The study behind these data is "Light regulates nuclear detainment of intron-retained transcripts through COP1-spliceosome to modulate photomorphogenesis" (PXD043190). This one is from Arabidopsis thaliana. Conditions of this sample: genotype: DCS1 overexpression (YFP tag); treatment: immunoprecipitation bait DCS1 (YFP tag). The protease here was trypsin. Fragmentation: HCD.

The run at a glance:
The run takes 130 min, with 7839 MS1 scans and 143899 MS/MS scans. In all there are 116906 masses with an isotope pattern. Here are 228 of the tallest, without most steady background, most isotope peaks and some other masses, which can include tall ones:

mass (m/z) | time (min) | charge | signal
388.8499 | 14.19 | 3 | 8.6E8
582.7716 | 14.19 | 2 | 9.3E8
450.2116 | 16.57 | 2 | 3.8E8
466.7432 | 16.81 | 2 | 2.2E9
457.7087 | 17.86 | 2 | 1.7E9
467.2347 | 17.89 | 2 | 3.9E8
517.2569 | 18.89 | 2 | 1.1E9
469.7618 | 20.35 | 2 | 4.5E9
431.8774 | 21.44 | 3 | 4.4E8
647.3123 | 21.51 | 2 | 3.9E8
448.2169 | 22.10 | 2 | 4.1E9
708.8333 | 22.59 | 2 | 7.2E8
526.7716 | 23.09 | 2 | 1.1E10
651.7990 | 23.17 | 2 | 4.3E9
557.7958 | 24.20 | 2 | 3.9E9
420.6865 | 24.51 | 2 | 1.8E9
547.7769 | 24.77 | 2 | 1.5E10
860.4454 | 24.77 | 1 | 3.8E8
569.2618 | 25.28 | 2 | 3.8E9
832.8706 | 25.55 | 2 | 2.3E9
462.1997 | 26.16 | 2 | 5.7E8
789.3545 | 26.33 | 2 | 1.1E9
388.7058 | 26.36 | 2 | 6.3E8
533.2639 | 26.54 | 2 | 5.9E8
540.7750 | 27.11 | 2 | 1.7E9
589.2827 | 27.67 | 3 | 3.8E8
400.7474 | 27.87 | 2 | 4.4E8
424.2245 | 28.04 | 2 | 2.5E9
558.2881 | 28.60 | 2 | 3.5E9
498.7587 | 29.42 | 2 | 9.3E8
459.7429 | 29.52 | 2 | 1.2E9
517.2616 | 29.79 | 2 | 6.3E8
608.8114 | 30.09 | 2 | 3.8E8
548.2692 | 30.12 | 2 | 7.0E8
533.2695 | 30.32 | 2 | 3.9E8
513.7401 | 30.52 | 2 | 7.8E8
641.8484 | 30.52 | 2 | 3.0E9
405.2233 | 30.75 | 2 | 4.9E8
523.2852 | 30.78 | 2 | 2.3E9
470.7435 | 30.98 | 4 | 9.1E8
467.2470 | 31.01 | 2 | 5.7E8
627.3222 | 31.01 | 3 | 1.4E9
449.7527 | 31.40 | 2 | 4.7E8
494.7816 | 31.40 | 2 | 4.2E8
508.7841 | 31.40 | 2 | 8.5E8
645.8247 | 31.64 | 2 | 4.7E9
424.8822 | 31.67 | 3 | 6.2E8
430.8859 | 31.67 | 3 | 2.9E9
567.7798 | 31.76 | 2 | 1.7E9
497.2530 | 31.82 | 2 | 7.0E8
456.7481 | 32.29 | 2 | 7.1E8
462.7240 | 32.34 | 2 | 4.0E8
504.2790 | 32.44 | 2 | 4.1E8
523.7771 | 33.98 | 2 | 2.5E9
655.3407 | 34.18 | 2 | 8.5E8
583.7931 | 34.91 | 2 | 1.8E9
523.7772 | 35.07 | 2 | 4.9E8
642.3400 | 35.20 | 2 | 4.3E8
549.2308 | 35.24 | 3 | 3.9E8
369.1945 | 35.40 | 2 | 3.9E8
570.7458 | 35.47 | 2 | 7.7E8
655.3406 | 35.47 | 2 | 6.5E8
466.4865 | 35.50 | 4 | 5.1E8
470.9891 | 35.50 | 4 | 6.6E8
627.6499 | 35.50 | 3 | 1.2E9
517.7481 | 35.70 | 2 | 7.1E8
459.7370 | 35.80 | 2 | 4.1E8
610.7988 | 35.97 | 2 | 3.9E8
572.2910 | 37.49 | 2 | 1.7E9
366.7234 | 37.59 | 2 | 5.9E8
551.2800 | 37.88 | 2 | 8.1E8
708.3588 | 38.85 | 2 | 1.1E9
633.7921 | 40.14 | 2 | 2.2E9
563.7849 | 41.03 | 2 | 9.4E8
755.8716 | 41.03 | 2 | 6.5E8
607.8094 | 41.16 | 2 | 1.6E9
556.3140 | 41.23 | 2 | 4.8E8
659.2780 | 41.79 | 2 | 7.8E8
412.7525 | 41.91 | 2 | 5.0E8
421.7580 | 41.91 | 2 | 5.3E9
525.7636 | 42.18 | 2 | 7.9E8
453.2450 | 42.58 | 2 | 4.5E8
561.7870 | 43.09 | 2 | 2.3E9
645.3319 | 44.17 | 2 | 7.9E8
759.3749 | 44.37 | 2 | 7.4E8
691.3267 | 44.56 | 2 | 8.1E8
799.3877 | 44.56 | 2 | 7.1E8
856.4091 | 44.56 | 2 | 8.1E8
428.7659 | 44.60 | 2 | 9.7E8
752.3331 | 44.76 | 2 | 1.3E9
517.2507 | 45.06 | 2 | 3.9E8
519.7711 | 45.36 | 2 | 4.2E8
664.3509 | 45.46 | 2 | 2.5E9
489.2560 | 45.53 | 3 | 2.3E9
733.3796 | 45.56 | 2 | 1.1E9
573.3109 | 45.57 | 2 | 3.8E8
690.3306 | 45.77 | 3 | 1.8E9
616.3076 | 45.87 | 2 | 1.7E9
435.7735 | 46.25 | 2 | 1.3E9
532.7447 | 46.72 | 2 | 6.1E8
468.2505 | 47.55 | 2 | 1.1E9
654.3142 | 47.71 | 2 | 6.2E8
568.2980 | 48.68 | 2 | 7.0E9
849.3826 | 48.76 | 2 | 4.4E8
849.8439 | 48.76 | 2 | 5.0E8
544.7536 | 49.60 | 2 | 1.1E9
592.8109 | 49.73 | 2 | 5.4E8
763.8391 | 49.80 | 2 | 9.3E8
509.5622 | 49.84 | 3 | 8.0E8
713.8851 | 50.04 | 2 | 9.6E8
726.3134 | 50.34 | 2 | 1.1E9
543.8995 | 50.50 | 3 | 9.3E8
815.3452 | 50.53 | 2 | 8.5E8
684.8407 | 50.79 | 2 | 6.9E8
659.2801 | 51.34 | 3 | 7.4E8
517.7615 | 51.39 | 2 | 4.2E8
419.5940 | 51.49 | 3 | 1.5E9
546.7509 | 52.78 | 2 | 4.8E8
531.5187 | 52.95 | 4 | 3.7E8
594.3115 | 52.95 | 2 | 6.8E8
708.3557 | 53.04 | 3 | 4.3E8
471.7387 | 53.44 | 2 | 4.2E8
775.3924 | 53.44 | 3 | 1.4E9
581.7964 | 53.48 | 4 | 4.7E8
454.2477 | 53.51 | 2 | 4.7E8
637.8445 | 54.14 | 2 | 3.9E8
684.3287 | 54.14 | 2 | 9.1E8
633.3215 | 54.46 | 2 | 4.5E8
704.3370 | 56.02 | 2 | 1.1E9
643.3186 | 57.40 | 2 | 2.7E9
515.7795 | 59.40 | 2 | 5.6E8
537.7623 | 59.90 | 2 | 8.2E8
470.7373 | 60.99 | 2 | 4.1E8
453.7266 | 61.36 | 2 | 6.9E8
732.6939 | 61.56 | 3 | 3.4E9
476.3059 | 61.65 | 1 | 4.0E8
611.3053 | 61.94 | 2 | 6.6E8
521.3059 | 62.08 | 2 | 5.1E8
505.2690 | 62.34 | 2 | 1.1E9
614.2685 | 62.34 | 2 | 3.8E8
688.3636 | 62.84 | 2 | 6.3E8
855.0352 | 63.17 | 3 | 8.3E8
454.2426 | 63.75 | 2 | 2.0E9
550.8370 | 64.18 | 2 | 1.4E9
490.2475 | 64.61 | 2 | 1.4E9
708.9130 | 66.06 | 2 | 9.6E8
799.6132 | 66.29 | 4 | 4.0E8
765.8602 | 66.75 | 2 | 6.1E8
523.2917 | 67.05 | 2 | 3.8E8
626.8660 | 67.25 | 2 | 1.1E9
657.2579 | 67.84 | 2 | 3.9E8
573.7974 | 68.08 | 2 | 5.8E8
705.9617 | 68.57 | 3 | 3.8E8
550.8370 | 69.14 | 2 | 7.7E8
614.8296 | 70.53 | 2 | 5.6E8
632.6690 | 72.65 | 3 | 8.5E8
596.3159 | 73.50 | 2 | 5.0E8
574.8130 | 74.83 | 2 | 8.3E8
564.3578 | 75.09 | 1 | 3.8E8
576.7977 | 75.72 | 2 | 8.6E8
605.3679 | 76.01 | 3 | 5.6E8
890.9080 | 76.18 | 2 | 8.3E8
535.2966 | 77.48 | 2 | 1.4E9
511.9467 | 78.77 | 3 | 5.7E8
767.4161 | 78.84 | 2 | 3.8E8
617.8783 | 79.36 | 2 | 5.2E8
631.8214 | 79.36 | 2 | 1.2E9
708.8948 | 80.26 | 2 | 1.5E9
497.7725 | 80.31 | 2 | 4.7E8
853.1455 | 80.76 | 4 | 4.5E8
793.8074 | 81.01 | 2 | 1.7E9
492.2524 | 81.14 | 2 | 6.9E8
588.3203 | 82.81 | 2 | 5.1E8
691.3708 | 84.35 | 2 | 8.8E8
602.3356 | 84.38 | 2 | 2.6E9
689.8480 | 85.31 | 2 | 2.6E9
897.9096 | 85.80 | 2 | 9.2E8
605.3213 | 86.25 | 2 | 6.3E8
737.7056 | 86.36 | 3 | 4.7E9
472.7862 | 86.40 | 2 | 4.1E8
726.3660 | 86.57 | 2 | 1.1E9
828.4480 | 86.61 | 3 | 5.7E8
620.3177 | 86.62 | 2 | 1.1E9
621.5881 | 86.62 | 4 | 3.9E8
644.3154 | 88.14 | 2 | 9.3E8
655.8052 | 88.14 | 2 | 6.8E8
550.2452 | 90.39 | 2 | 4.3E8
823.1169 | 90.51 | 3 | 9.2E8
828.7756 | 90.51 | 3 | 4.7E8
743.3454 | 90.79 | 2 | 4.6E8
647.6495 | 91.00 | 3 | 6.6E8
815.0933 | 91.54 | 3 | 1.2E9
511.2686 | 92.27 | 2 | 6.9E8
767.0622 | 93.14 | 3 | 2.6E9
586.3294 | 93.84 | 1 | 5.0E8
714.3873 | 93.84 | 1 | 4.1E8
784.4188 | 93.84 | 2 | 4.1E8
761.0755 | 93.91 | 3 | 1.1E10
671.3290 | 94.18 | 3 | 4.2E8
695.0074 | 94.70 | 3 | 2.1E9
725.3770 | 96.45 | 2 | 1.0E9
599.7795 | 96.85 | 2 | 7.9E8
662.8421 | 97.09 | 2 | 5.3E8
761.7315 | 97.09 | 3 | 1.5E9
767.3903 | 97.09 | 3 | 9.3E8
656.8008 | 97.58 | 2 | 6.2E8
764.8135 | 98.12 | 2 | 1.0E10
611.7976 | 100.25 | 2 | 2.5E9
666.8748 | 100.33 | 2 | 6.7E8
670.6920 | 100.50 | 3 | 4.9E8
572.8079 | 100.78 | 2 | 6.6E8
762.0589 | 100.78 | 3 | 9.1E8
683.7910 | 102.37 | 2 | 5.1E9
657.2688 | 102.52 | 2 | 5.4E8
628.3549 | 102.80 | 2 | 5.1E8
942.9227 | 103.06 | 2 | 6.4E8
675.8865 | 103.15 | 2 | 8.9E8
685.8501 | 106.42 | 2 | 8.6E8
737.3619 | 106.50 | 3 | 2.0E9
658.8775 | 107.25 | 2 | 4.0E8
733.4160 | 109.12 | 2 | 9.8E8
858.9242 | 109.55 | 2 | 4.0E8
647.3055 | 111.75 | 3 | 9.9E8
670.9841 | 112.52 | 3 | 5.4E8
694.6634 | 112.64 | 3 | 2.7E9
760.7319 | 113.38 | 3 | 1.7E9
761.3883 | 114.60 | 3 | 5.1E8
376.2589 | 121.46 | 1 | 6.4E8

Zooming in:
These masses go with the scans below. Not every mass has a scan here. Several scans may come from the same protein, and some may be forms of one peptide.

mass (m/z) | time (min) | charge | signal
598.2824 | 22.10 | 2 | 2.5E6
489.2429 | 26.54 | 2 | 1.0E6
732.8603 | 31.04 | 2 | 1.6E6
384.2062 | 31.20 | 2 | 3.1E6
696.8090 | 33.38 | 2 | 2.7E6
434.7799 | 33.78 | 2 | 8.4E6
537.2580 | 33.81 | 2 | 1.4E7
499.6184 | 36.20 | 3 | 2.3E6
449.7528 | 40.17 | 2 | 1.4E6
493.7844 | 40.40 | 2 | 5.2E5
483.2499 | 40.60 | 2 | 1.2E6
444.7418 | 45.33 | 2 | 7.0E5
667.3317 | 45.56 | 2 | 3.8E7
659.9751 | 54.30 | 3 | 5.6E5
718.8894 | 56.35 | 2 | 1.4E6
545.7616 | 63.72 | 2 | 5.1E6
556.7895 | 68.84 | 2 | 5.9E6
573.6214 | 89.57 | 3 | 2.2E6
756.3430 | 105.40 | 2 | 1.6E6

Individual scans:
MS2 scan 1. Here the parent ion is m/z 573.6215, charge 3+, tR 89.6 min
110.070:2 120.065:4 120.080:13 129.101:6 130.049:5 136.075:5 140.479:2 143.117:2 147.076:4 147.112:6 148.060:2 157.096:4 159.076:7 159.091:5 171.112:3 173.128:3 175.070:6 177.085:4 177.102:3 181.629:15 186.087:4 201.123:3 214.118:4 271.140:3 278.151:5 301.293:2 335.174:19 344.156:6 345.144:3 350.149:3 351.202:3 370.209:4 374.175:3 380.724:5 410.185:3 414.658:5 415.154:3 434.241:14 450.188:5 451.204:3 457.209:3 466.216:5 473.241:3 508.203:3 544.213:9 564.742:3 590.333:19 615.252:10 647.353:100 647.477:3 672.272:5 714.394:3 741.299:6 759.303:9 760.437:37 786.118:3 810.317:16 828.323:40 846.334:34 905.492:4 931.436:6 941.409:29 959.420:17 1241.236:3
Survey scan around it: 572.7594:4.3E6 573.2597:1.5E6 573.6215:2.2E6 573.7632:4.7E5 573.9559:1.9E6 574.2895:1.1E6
Top hit: DSFGHAGSSILGGVVGMK
Reliability: confident
Competing matches: none close
From: Alpha-dioxygenase 1 (DOX1, Q9SGH6)
Marked peaks: 147.112 -> y1 +K | 278.151 -> y2 +M | 335.174 -> y3 +G | 434.241 -> y4 +V | 590.333 -> y6 +GV | 647.353 -> y7 +G | 760.437 -> y8 +L | 380.724 -> y8++ | 544.213 -> b5 | 615.252 -> b6 +A | 672.272 -> b7 +G | 759.303 -> b8 +S | 846.334 -> b9 +S | 959.420 -> b10 +I | 129.101 -> y1-H2O | 741.299 -> b8-H2O | 828.323 -> b9-H2O | 941.409 -> b10-H2O | 175.070 -> a2 | 143.117 -> int(LG-CO) | 157.096 -> int(GV) | 171.112 -> int(LG) | 173.128 -> int(SI-CO) | 201.123 -> int(SI) | 214.118 -> int(GGV) | 110.070 -> imm(H) | 120.080 -> imm(F)

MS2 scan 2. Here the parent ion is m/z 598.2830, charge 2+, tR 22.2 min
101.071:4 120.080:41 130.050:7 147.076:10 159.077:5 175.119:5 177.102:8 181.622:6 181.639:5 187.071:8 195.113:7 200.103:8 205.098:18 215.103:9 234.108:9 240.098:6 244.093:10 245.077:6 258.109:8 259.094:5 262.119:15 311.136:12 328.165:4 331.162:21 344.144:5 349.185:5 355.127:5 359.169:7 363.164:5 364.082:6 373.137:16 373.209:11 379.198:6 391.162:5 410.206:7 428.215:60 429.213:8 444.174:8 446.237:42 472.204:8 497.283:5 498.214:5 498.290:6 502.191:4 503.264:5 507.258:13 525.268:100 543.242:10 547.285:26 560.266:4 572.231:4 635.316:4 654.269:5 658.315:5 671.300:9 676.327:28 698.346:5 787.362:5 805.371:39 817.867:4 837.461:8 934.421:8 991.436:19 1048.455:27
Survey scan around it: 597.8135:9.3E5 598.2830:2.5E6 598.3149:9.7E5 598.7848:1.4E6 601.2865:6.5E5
Top hit: VDEQAQPPPSQ
Reliability: confident
Competing matches: none close
From: 14-3-3-like protein GF14 upsilon (GRF5, P42645)
Marked peaks: 147.076 -> y1 +Q | 234.108 -> y2 +S | 331.162 -> y3 +P | 428.215 -> y4 +P | 525.268 -> y5 +P | 215.103 -> b2 +VD | 344.144 -> b3 +E | 472.204 -> b4 +Q | 543.242 -> b5 +A | 671.300 -> b6 +Q | 130.050 -> y1-NH3 | 410.206 -> y4-H2O | 507.258 -> y5-H2O | 635.316 -> y6-H2O | 654.269 -> b6-NH3 | 328.165 -> int(QAQ) | 355.127 -> int(DEQ-H2O) | 373.137 -> int(DEQ) | 379.198 -> int(PPPS) | 444.174 -> int(DEQA) | 101.071 -> imm(Q)
Likely co-fragmented peptide: FGGEEETPSSR, 2+, precursor 598.26. Ions: 175.119 -> y1 | 205.098 -> b2 | 262.119 -> b3 | 349.185 -> y3 | 391.162 -> b4 | 446.237 -> y4 | 547.285 -> y5 | 676.327 -> y6 | 805.371 -> y7 | 991.436 -> y9 | 1048.455 -> y10

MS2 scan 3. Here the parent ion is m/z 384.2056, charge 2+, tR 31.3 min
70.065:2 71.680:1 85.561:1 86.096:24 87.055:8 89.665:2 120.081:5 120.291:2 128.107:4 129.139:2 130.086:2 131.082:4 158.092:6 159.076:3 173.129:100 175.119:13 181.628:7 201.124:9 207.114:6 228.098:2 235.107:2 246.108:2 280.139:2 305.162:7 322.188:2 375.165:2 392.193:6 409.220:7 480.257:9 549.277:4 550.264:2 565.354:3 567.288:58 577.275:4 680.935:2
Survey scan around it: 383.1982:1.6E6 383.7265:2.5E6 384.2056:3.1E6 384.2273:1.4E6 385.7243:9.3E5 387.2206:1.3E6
Top hit: no confident match

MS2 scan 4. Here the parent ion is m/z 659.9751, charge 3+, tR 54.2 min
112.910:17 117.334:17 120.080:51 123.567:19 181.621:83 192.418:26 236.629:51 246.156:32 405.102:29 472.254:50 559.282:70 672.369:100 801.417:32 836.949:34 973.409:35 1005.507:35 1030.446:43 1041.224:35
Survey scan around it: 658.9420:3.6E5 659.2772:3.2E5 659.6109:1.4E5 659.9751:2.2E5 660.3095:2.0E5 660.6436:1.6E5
Top hit: KAGNDATDAEGFELSPEAR
Reliability: probable
Competing matches: none close
From: Callose synthase 9 (CALS9, Q9SFU6)
Marked peaks: 246.156 -> y2 +AR | 472.254 -> y4 +PE | 236.629 -> y4++ | 559.282 -> y5 +S | 672.369 -> y6 +L | 801.417 -> y7 +E | 1005.507 -> y9 +GF | 973.409 -> b10 | 1030.446 -> b11 +G | 120.080 -> b3-H2O++

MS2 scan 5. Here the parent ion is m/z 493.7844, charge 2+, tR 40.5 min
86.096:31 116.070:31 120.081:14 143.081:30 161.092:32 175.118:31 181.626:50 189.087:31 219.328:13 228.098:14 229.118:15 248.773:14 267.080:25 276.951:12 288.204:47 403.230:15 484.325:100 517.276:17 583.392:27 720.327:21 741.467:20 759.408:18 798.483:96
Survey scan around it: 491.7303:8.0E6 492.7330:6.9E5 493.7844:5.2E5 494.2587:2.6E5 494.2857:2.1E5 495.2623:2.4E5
Top hit: STGSAVPVLR
Reliability: confident
Competing matches: none close
From: Pentatricopeptide repeat-containing protein At3g59040 (At3g59040, Q9LYT2)
Marked peaks: 175.118 -> y1 +R | 288.204 -> y2 +L | 484.325 -> y4 +PV | 583.392 -> y5 +V | 741.467 -> y7 +SA | 798.483 -> y8 +G | 189.087 -> b2 +ST | 228.098 -> b3-H2O | 161.092 -> a2 | 86.096 -> imm(L/I)

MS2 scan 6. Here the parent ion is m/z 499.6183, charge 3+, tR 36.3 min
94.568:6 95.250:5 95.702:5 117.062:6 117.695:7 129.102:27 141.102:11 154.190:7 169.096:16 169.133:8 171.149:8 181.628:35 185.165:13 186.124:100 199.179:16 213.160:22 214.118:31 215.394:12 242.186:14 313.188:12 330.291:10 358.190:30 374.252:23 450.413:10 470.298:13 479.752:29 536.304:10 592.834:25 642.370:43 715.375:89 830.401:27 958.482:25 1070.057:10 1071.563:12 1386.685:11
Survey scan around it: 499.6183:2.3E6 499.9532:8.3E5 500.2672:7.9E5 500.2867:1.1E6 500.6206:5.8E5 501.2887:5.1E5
Top hit: NVVLIKDPEDARK
Reliability: confident
Competing matches: none close
From: 4-alpha-glucanotransferase DPE2 (DPE2, Q8RXD9)
Marked peaks: 374.252 -> y3 +ARK | 715.375 -> y6 +PED | 358.190 -> y6++ | 830.401 -> y7 +D | 479.752 -> y8++ +K | 592.834 -> y10++ +LI | 642.370 -> y11++ +V | 214.118 -> b2 +NV | 313.188 -> b3 +V | 129.102 -> y1-H2O | 186.124 -> a2 | 185.165 -> int(VL-CO) | 213.160 -> int(VL) | 242.186 -> int(IK) | 470.298 -> int(LIKD)

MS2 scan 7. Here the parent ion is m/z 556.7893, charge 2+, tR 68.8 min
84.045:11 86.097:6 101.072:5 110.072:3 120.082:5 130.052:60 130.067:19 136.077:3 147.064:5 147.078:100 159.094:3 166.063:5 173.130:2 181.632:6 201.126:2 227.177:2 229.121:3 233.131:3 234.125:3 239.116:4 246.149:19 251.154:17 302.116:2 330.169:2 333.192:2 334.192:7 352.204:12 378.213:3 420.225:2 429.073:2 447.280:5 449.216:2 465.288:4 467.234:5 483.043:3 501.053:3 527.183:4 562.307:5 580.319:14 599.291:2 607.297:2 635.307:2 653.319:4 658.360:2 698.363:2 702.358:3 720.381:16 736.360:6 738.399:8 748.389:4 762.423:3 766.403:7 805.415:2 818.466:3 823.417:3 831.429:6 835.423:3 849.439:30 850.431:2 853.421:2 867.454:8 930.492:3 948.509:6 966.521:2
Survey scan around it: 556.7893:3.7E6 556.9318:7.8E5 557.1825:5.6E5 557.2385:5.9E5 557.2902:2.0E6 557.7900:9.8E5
Top hit: IHTIDWTVQ
Reliability: confident
Competing matches: none close
From: Alpha-dioxygenase 1 (DOX1, Q9SGH6)
Marked peaks: 147.078 -> y1 +Q | 246.149 -> y2 +V | 251.154 -> b2 +IH | 352.204 -> b3 +T | 465.288 -> b4 +I | 580.319 -> b5 +D | 766.403 -> b6 +W | 867.454 -> b7 +T | 966.521 -> b8 +V | 130.052 -> y1-NH3 | 229.121 -> y2-NH3 | 330.169 -> y3-NH3 | 334.192 -> b3-H2O | 447.280 -> b4-H2O | 562.307 -> b5-H2O | 748.389 -> b6-H2O | 849.439 -> b7-H2O | 948.509 -> b8-H2O | 173.130 -> int(TV-CO) | 201.126 -> int(TV) | 239.116 -> int(HT) | 302.116 -> int(DW) | 467.234 -> int(HTID) | 84.045 -> imm(Q-NH3) | 86.097 -> imm(L/I) | 101.072 -> imm(Q) | 110.072 -> imm(H) | 159.094 -> imm(W)

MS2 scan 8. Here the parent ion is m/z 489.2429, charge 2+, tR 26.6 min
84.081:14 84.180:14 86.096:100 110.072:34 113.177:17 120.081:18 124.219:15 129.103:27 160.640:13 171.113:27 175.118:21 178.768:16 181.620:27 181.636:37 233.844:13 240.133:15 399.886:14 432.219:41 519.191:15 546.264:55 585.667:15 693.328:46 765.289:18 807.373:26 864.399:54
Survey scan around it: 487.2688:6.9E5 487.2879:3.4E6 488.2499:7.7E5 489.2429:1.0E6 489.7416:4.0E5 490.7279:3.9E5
Top hit: LGNFNGAER
Reliability: confident
Competing matches: none close
From: Pentatricopeptide repeat-containing protein At3g59040 (At3g59040, Q9LYT2)
Marked peaks: 175.118 -> y1 +R | 693.328 -> y6 | 807.373 -> y7 +N | 864.399 -> y8 +G | 171.113 -> b2 +LG | 432.219 -> b4 +NF | 546.264 -> b5 +N | 86.096 -> imm(L/I) | 120.081 -> imm(F)

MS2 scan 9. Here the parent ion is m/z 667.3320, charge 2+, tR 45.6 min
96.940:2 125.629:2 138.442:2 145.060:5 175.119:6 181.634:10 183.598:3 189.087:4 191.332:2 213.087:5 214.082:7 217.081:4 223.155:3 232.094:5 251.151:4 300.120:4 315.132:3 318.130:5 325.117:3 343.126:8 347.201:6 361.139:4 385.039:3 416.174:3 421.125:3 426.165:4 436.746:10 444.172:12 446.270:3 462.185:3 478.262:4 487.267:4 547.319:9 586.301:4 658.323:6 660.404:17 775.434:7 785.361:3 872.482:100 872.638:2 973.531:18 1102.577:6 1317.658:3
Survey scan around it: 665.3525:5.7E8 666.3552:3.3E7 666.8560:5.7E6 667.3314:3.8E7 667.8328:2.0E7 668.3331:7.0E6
Top hit: unidentified

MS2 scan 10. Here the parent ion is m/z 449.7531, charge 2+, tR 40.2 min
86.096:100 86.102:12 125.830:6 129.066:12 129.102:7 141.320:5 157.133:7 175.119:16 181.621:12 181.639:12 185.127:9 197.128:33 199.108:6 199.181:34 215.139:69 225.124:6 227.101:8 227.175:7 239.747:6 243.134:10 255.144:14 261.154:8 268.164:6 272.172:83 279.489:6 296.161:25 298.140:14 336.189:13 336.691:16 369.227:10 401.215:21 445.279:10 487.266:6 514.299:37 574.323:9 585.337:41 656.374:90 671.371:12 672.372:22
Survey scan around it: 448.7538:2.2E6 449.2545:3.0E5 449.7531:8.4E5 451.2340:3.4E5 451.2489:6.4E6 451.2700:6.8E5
Top hit: EIAALEPR
Reliability: confident
Competing matches: none close
From: Putative MO25-like protein At5g47540 (At5g47540, Q9FGK3)
Marked peaks: 175.119 -> y1 +R | 272.172 -> y2 +P | 401.215 -> y3 +E | 514.299 -> y4 +L | 585.337 -> y5 +A | 656.374 -> y6 +A | 243.134 -> b2 +EI | 255.144 -> y2-NH3 | 225.124 -> b2-H2O | 296.161 -> b3-H2O | 215.139 -> a2 | 157.133 -> int(IA-CO) | 185.127 -> int(IA) | 199.108 -> int(EP-CO) | 227.101 -> int(EP) | 86.096 -> imm(L/I)

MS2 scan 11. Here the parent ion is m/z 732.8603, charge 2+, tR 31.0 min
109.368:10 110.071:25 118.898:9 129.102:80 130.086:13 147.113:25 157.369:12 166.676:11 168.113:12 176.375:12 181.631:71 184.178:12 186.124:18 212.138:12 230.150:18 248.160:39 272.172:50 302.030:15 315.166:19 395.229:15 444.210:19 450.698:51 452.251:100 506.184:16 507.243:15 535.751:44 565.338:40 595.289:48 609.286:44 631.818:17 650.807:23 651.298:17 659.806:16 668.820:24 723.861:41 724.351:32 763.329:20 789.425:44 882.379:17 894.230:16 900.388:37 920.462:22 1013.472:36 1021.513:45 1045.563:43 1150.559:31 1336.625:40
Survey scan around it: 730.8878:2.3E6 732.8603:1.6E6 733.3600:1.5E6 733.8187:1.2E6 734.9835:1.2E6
Top hit: KGEETMSHIGFTK
Reliability: confident
Competing matches: none close
From: Alpha-dioxygenase 1 (DOX1, Q9SGH6)
Marked peaks: 147.113 -> y1 +K | 248.160 -> y2 +T | 395.229 -> y3 +F | 452.251 -> y4 +G | 565.338 -> y5 +I | 789.425 -> y7 +SH | 920.462 -> y8 +M | 1021.513 -> y9 +T | 1150.559 -> y10 +E | 1336.625 -> y12 +GE | 668.820 -> y12++ | 186.124 -> b2 +KG | 315.166 -> b3 +E | 444.210 -> b4 +E | 763.329 -> b7 +TMS | 900.388 -> b8 +H | 450.698 -> b8++ | 1013.472 -> b9 +I | 507.243 -> b9++ | 535.751 -> b10++ +G | 609.286 -> b11++ +F | 659.806 -> b12++ +T | 129.102 -> y1-H2O | 130.086 -> y1-NH3 | 230.150 -> y2-H2O | 168.113 -> b2-H2O | 882.379 -> b8-H2O | 650.807 -> b12-H2O++ | 651.298 -> b12-NH3++ | 723.861 -> p-H2O++ | 724.351 -> p-NH3++ | 110.071 -> imm(H)

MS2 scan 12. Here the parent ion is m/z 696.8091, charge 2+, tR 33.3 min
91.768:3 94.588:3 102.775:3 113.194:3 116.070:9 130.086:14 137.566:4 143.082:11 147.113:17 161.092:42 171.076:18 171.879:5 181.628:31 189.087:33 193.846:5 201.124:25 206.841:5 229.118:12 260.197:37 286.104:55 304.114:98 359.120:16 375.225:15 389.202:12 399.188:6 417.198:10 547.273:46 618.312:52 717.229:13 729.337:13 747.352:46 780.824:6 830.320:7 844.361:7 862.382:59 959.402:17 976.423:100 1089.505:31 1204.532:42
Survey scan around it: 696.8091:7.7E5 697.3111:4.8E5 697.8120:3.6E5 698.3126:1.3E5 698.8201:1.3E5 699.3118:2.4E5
Top hit: TSDLNDEAGDDIK
Reliability: confident
Competing matches: none close
From: 14-3-3-like protein GF14 upsilon (GRF5, P42645)
Marked peaks: 147.113 -> y1 +K | 260.197 -> y2 +I | 375.225 -> y3 +D | 547.273 -> y5 +GD | 618.312 -> y6 +A | 747.352 -> y7 +E | 862.382 -> y8 +D | 976.423 -> y9 +N | 1089.505 -> y10 +L | 1204.532 -> y11 +D | 189.087 -> b2 +TS | 304.114 -> b3 +D | 417.198 -> b4 +L | 130.086 -> y1-NH3 | 729.337 -> y7-H2O | 844.361 -> y8-H2O | 959.402 -> y9-NH3 | 171.076 -> b2-H2O | 286.104 -> b3-H2O | 399.188 -> b4-H2O | 161.092 -> a2 | 389.202 -> a4 | 201.124 -> int(DL-CO) | 229.118 -> int(DL) | 359.120 -> int(NDE)

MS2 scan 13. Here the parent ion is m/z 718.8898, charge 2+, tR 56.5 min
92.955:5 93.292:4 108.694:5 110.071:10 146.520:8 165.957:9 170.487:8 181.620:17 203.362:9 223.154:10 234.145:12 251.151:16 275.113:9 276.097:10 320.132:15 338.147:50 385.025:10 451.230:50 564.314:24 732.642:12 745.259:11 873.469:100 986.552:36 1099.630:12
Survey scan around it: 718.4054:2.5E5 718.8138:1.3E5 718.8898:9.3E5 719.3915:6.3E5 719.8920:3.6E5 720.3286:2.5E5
Top hit: EAHLIPAASLAESK
Reliability: probable
Competing matches: none close
From: 14-3-3-like protein GF14 upsilon (GRF5, P42645)
Marked peaks: 234.145 -> y2 +SK | 873.469 -> y9 | 986.552 -> y10 +I | 1099.630 -> y11 +L | 338.147 -> b3 +EAH | 451.230 -> b4 +L | 564.314 -> b5 +I | 320.132 -> b3-H2O | 223.154 -> int(HL-CO) | 251.151 -> int(HL) | 110.071 -> imm(H)

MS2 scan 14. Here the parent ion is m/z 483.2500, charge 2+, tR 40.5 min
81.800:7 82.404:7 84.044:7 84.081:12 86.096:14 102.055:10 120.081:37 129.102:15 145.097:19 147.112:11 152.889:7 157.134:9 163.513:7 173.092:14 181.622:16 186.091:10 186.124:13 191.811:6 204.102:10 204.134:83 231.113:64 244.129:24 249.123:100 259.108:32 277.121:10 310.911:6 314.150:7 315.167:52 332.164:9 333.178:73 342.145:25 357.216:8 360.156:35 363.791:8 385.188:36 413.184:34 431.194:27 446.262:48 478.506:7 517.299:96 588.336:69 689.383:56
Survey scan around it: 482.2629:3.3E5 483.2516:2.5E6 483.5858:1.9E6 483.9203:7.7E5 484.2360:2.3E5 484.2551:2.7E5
Top hit: EFTAAIEGK
Reliability: confident
Competing matches: none close
From: Prohibitin-6, mitochondrial (PHB6, Q9SIL6)
Marked peaks: 147.112 -> y1 +K | 204.134 -> y2 +G | 333.178 -> y3 +E | 446.262 -> y4 +I | 517.299 -> y5 +A | 588.336 -> y6 +A | 689.383 -> y7 +T | 277.121 -> b2 +EF | 129.102 -> y1-H2O | 186.124 -> y2-H2O | 315.167 -> y3-H2O | 259.108 -> b2-H2O | 360.156 -> b3-H2O | 431.194 -> b4-H2O | 102.055 -> a1 | 249.123 -> a2 | 145.097 -> int(TA-CO) | 173.092 -> int(TA) | 244.129 -> int(TAA) | 357.216 -> int(TAAI) | 84.044 -> imm(E-H2O) | 84.081 -> imm(K-NH3) | 86.096 -> imm(L/I) | 120.081 -> imm(F)

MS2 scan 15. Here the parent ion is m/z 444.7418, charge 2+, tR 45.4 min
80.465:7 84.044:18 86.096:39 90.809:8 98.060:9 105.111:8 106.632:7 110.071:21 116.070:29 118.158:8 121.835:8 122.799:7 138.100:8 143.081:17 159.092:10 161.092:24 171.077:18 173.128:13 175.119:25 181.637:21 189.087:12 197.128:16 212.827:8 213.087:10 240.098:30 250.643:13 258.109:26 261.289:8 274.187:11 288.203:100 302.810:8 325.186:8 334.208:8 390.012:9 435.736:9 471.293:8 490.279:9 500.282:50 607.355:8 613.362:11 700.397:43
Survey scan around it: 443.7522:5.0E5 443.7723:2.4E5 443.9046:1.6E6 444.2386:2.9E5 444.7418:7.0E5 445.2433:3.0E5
Top hit: STSLPDLR
Reliability: confident
Competing matches: none close
From: Putative MO25-like protein At5g47540 (At5g47540, Q9FGK3)
Marked peaks: 175.119 -> y1 +R | 288.203 -> y2 +L | 500.282 -> y4 +PD | 250.643 -> y4++ | 613.362 -> y5 +L | 700.397 -> y6 +S | 189.087 -> b2 +ST | 171.077 -> b2-H2O | 258.109 -> b3-H2O | 161.092 -> a2 | 435.736 -> p-H2O++ | 213.087 -> int(PD) | 86.096 -> imm(L/I)

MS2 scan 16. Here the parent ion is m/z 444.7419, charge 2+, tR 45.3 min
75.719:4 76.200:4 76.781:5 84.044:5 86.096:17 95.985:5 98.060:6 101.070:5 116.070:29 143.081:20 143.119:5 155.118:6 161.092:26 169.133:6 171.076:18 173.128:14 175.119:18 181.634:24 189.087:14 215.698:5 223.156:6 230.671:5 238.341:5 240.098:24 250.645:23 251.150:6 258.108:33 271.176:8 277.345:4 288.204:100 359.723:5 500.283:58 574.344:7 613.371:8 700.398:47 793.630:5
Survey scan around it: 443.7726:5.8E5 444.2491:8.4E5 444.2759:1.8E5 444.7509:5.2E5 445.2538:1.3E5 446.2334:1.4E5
The same precursor as scan 15 and at about the same time. Shared peaks include scan 15's b2, y1, y2, y4, y4++, y5 and y6.
Top hit: STSLPDLR
Reliability: confident
Competing matches: none close
From: Putative MO25-like protein At5g47540 (At5g47540, Q9FGK3)
Marked peaks: 175.119 -> y1 +R | 288.204 -> y2 +L | 500.283 -> y4 +PD | 250.645 -> y4++ | 613.371 -> y5 +L | 700.398 -> y6 +S | 189.087 -> b2 +ST | 271.176 -> y2-NH3 | 171.076 -> b2-H2O | 258.108 -> b3-H2O | 161.092 -> a2 | 86.096 -> imm(L/I)

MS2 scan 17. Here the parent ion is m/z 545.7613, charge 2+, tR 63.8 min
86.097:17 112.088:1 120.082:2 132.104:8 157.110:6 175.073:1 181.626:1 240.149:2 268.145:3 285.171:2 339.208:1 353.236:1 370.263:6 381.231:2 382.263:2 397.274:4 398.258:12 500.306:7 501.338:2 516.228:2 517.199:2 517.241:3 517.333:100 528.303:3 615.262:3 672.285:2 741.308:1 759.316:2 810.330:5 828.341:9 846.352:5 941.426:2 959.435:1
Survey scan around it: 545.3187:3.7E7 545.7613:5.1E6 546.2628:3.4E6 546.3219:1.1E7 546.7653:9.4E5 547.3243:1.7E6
Relative to scan 1, this peptide measures about 628.33 Da lighter. Recurring here: scan 1's b6, b7, b8, b9 and b10. Moved by the same mass: scan 1's y8 to 132.104 (y1 here).
Top hit: DSFGHAGSSIL
Reliability: confident
Competing matches: none close
From: Alpha-dioxygenase 1 (DOX1, Q9SGH6)
Marked peaks: 132.104 -> y1 +L | 615.262 -> b6 | 672.285 -> b7 +G | 759.316 -> b8 +S | 846.352 -> b9 +S | 959.435 -> b10 +I | 741.308 -> b8-H2O | 828.341 -> b9-H2O | 941.426 -> b10-H2O | 175.073 -> a2 | 86.097 -> imm(L/I) | 120.082 -> imm(F)

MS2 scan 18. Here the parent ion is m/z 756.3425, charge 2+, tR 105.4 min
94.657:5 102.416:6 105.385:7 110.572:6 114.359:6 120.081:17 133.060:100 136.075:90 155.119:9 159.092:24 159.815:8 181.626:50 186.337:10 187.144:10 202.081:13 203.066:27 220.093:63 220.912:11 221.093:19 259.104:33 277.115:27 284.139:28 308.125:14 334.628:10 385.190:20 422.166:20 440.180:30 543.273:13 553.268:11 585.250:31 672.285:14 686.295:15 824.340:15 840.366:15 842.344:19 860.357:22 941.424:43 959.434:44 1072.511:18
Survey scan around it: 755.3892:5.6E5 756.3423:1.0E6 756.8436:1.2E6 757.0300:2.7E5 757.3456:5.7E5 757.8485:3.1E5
Top hit: TPWWDSSVIYGSN
Reliability: confident
Competing matches: none close
From: Alpha-dioxygenase 1 (DOX1, Q9SGH6)
Marked peaks: 133.060 -> y1 +N | 220.093 -> y2 +S | 277.115 -> y3 +G | 440.180 -> y4 +Y | 553.268 -> y5 +I | 941.424 -> y9 | 385.190 -> b3 +TPW | 686.295 -> b5 +WD | 860.357 -> b7 +SS | 959.434 -> b8 +V | 1072.511 -> b9 +I | 202.081 -> y2-H2O | 203.066 -> y2-NH3 | 259.104 -> y3-H2O | 422.166 -> y4-H2O | 842.344 -> b7-H2O | 221.093 -> int(YG) | 284.139 -> int(PW) | 308.125 -> int(YGS) | 585.250 -> int(PWWD) | 136.075 -> imm(Y) | 159.092 -> imm(W)

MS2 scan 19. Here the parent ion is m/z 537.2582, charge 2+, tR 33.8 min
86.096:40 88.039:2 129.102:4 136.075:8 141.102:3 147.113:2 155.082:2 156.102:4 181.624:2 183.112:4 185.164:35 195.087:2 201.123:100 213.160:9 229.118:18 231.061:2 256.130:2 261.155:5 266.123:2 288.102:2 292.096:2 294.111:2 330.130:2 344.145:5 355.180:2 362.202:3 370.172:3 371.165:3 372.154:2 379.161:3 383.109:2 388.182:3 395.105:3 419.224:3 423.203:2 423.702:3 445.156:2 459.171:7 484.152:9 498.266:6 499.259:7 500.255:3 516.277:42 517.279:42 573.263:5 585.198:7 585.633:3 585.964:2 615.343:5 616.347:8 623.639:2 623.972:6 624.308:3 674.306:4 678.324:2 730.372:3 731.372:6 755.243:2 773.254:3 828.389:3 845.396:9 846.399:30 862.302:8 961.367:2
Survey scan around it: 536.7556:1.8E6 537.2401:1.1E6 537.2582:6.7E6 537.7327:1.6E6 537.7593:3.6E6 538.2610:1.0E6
Top hit: DIDDVPGTNK
Reliability: confident
Competing matches: none close
From: Alpha-dioxygenase 1 (DOX1, Q9SGH6)
Marked peaks: 147.113 -> y1 +K | 261.155 -> y2 +N | 362.202 -> y3 +T | 419.224 -> y4 +G | 516.277 -> y5 +P | 615.343 -> y6 +V | 730.372 -> y7 +D | 845.396 -> y8 +D | 423.203 -> y8++ | 229.118 -> b2 +DI | 344.145 -> b3 +D | 459.171 -> b4 +D | 129.102 -> y1-H2O | 498.266 -> y5-H2O | 88.039 -> a1 | 201.123 -> a2 | 155.082 -> int(PG) | 231.061 -> int(DD) | 256.130 -> int(PGT) | 330.130 -> int(DDV) | 370.172 -> int(PGTN) | 86.096 -> imm(L/I)

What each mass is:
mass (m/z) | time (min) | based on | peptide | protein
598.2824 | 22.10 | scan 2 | VDEQAQPPPSQ | GRF5
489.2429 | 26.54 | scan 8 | LGNFNGAER | At3g59040
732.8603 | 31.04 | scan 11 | KGEETMSHIGFTK | DOX1
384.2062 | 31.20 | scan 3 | not assigned | -
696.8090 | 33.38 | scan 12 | TSDLNDEAGDDIK | GRF5
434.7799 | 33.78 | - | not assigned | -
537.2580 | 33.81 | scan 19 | DIDDVPGTNK | DOX1
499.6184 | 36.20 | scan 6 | NVVLIKDPEDARK | DPE2
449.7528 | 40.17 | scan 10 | EIAALEPR | At5g47540
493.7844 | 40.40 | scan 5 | STGSAVPVLR | At3g59040
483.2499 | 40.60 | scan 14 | EFTAAIEGK | PHB6
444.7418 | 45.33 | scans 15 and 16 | STSLPDLR | At5g47540
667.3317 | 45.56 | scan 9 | not assigned | -
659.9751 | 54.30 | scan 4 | KAGNDATDAEGFELSPEAR | CALS9
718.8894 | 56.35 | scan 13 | EAHLIPAASLAESK | GRF5
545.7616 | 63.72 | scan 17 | DSFGHAGSSIL | DOX1
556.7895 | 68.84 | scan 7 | IHTIDWTVQ | DOX1
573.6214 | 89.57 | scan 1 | DSFGHAGSSILGGVVGMK | DOX1
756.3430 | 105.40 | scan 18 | TPWWDSSVIYGSN | DOX1

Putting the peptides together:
- Scans 1, 7, 11, 17, 18 and 19: 6 peptides of Alpha-dioxygenase 1 (DOX1, Q9SGH6). These scans cover residues 216-228, 317-325, 350-367, 400-409 and 426-438 of its 639 residues.
- Scans 2, 12 and 13: 3 peptides of 14-3-3-like protein GF14 upsilon (GRF5, P42645). These scans cover residues 110-123, 237-249 and 258-268 of its 268 residues.
- Scans 5 and 8: 2 peptides of Pentatricopeptide repeat-containing protein At3g59040 (At3g59040, Q9LYT2). These scans cover residues 82-91 and 152-160 of its 583 residues.
- Scans 10, 15 and 16: 2 peptides of Putative MO25-like protein At5g47540 (At5g47540, Q9FGK3). These scans cover residues 29-36 and 333-340 of its 343 residues.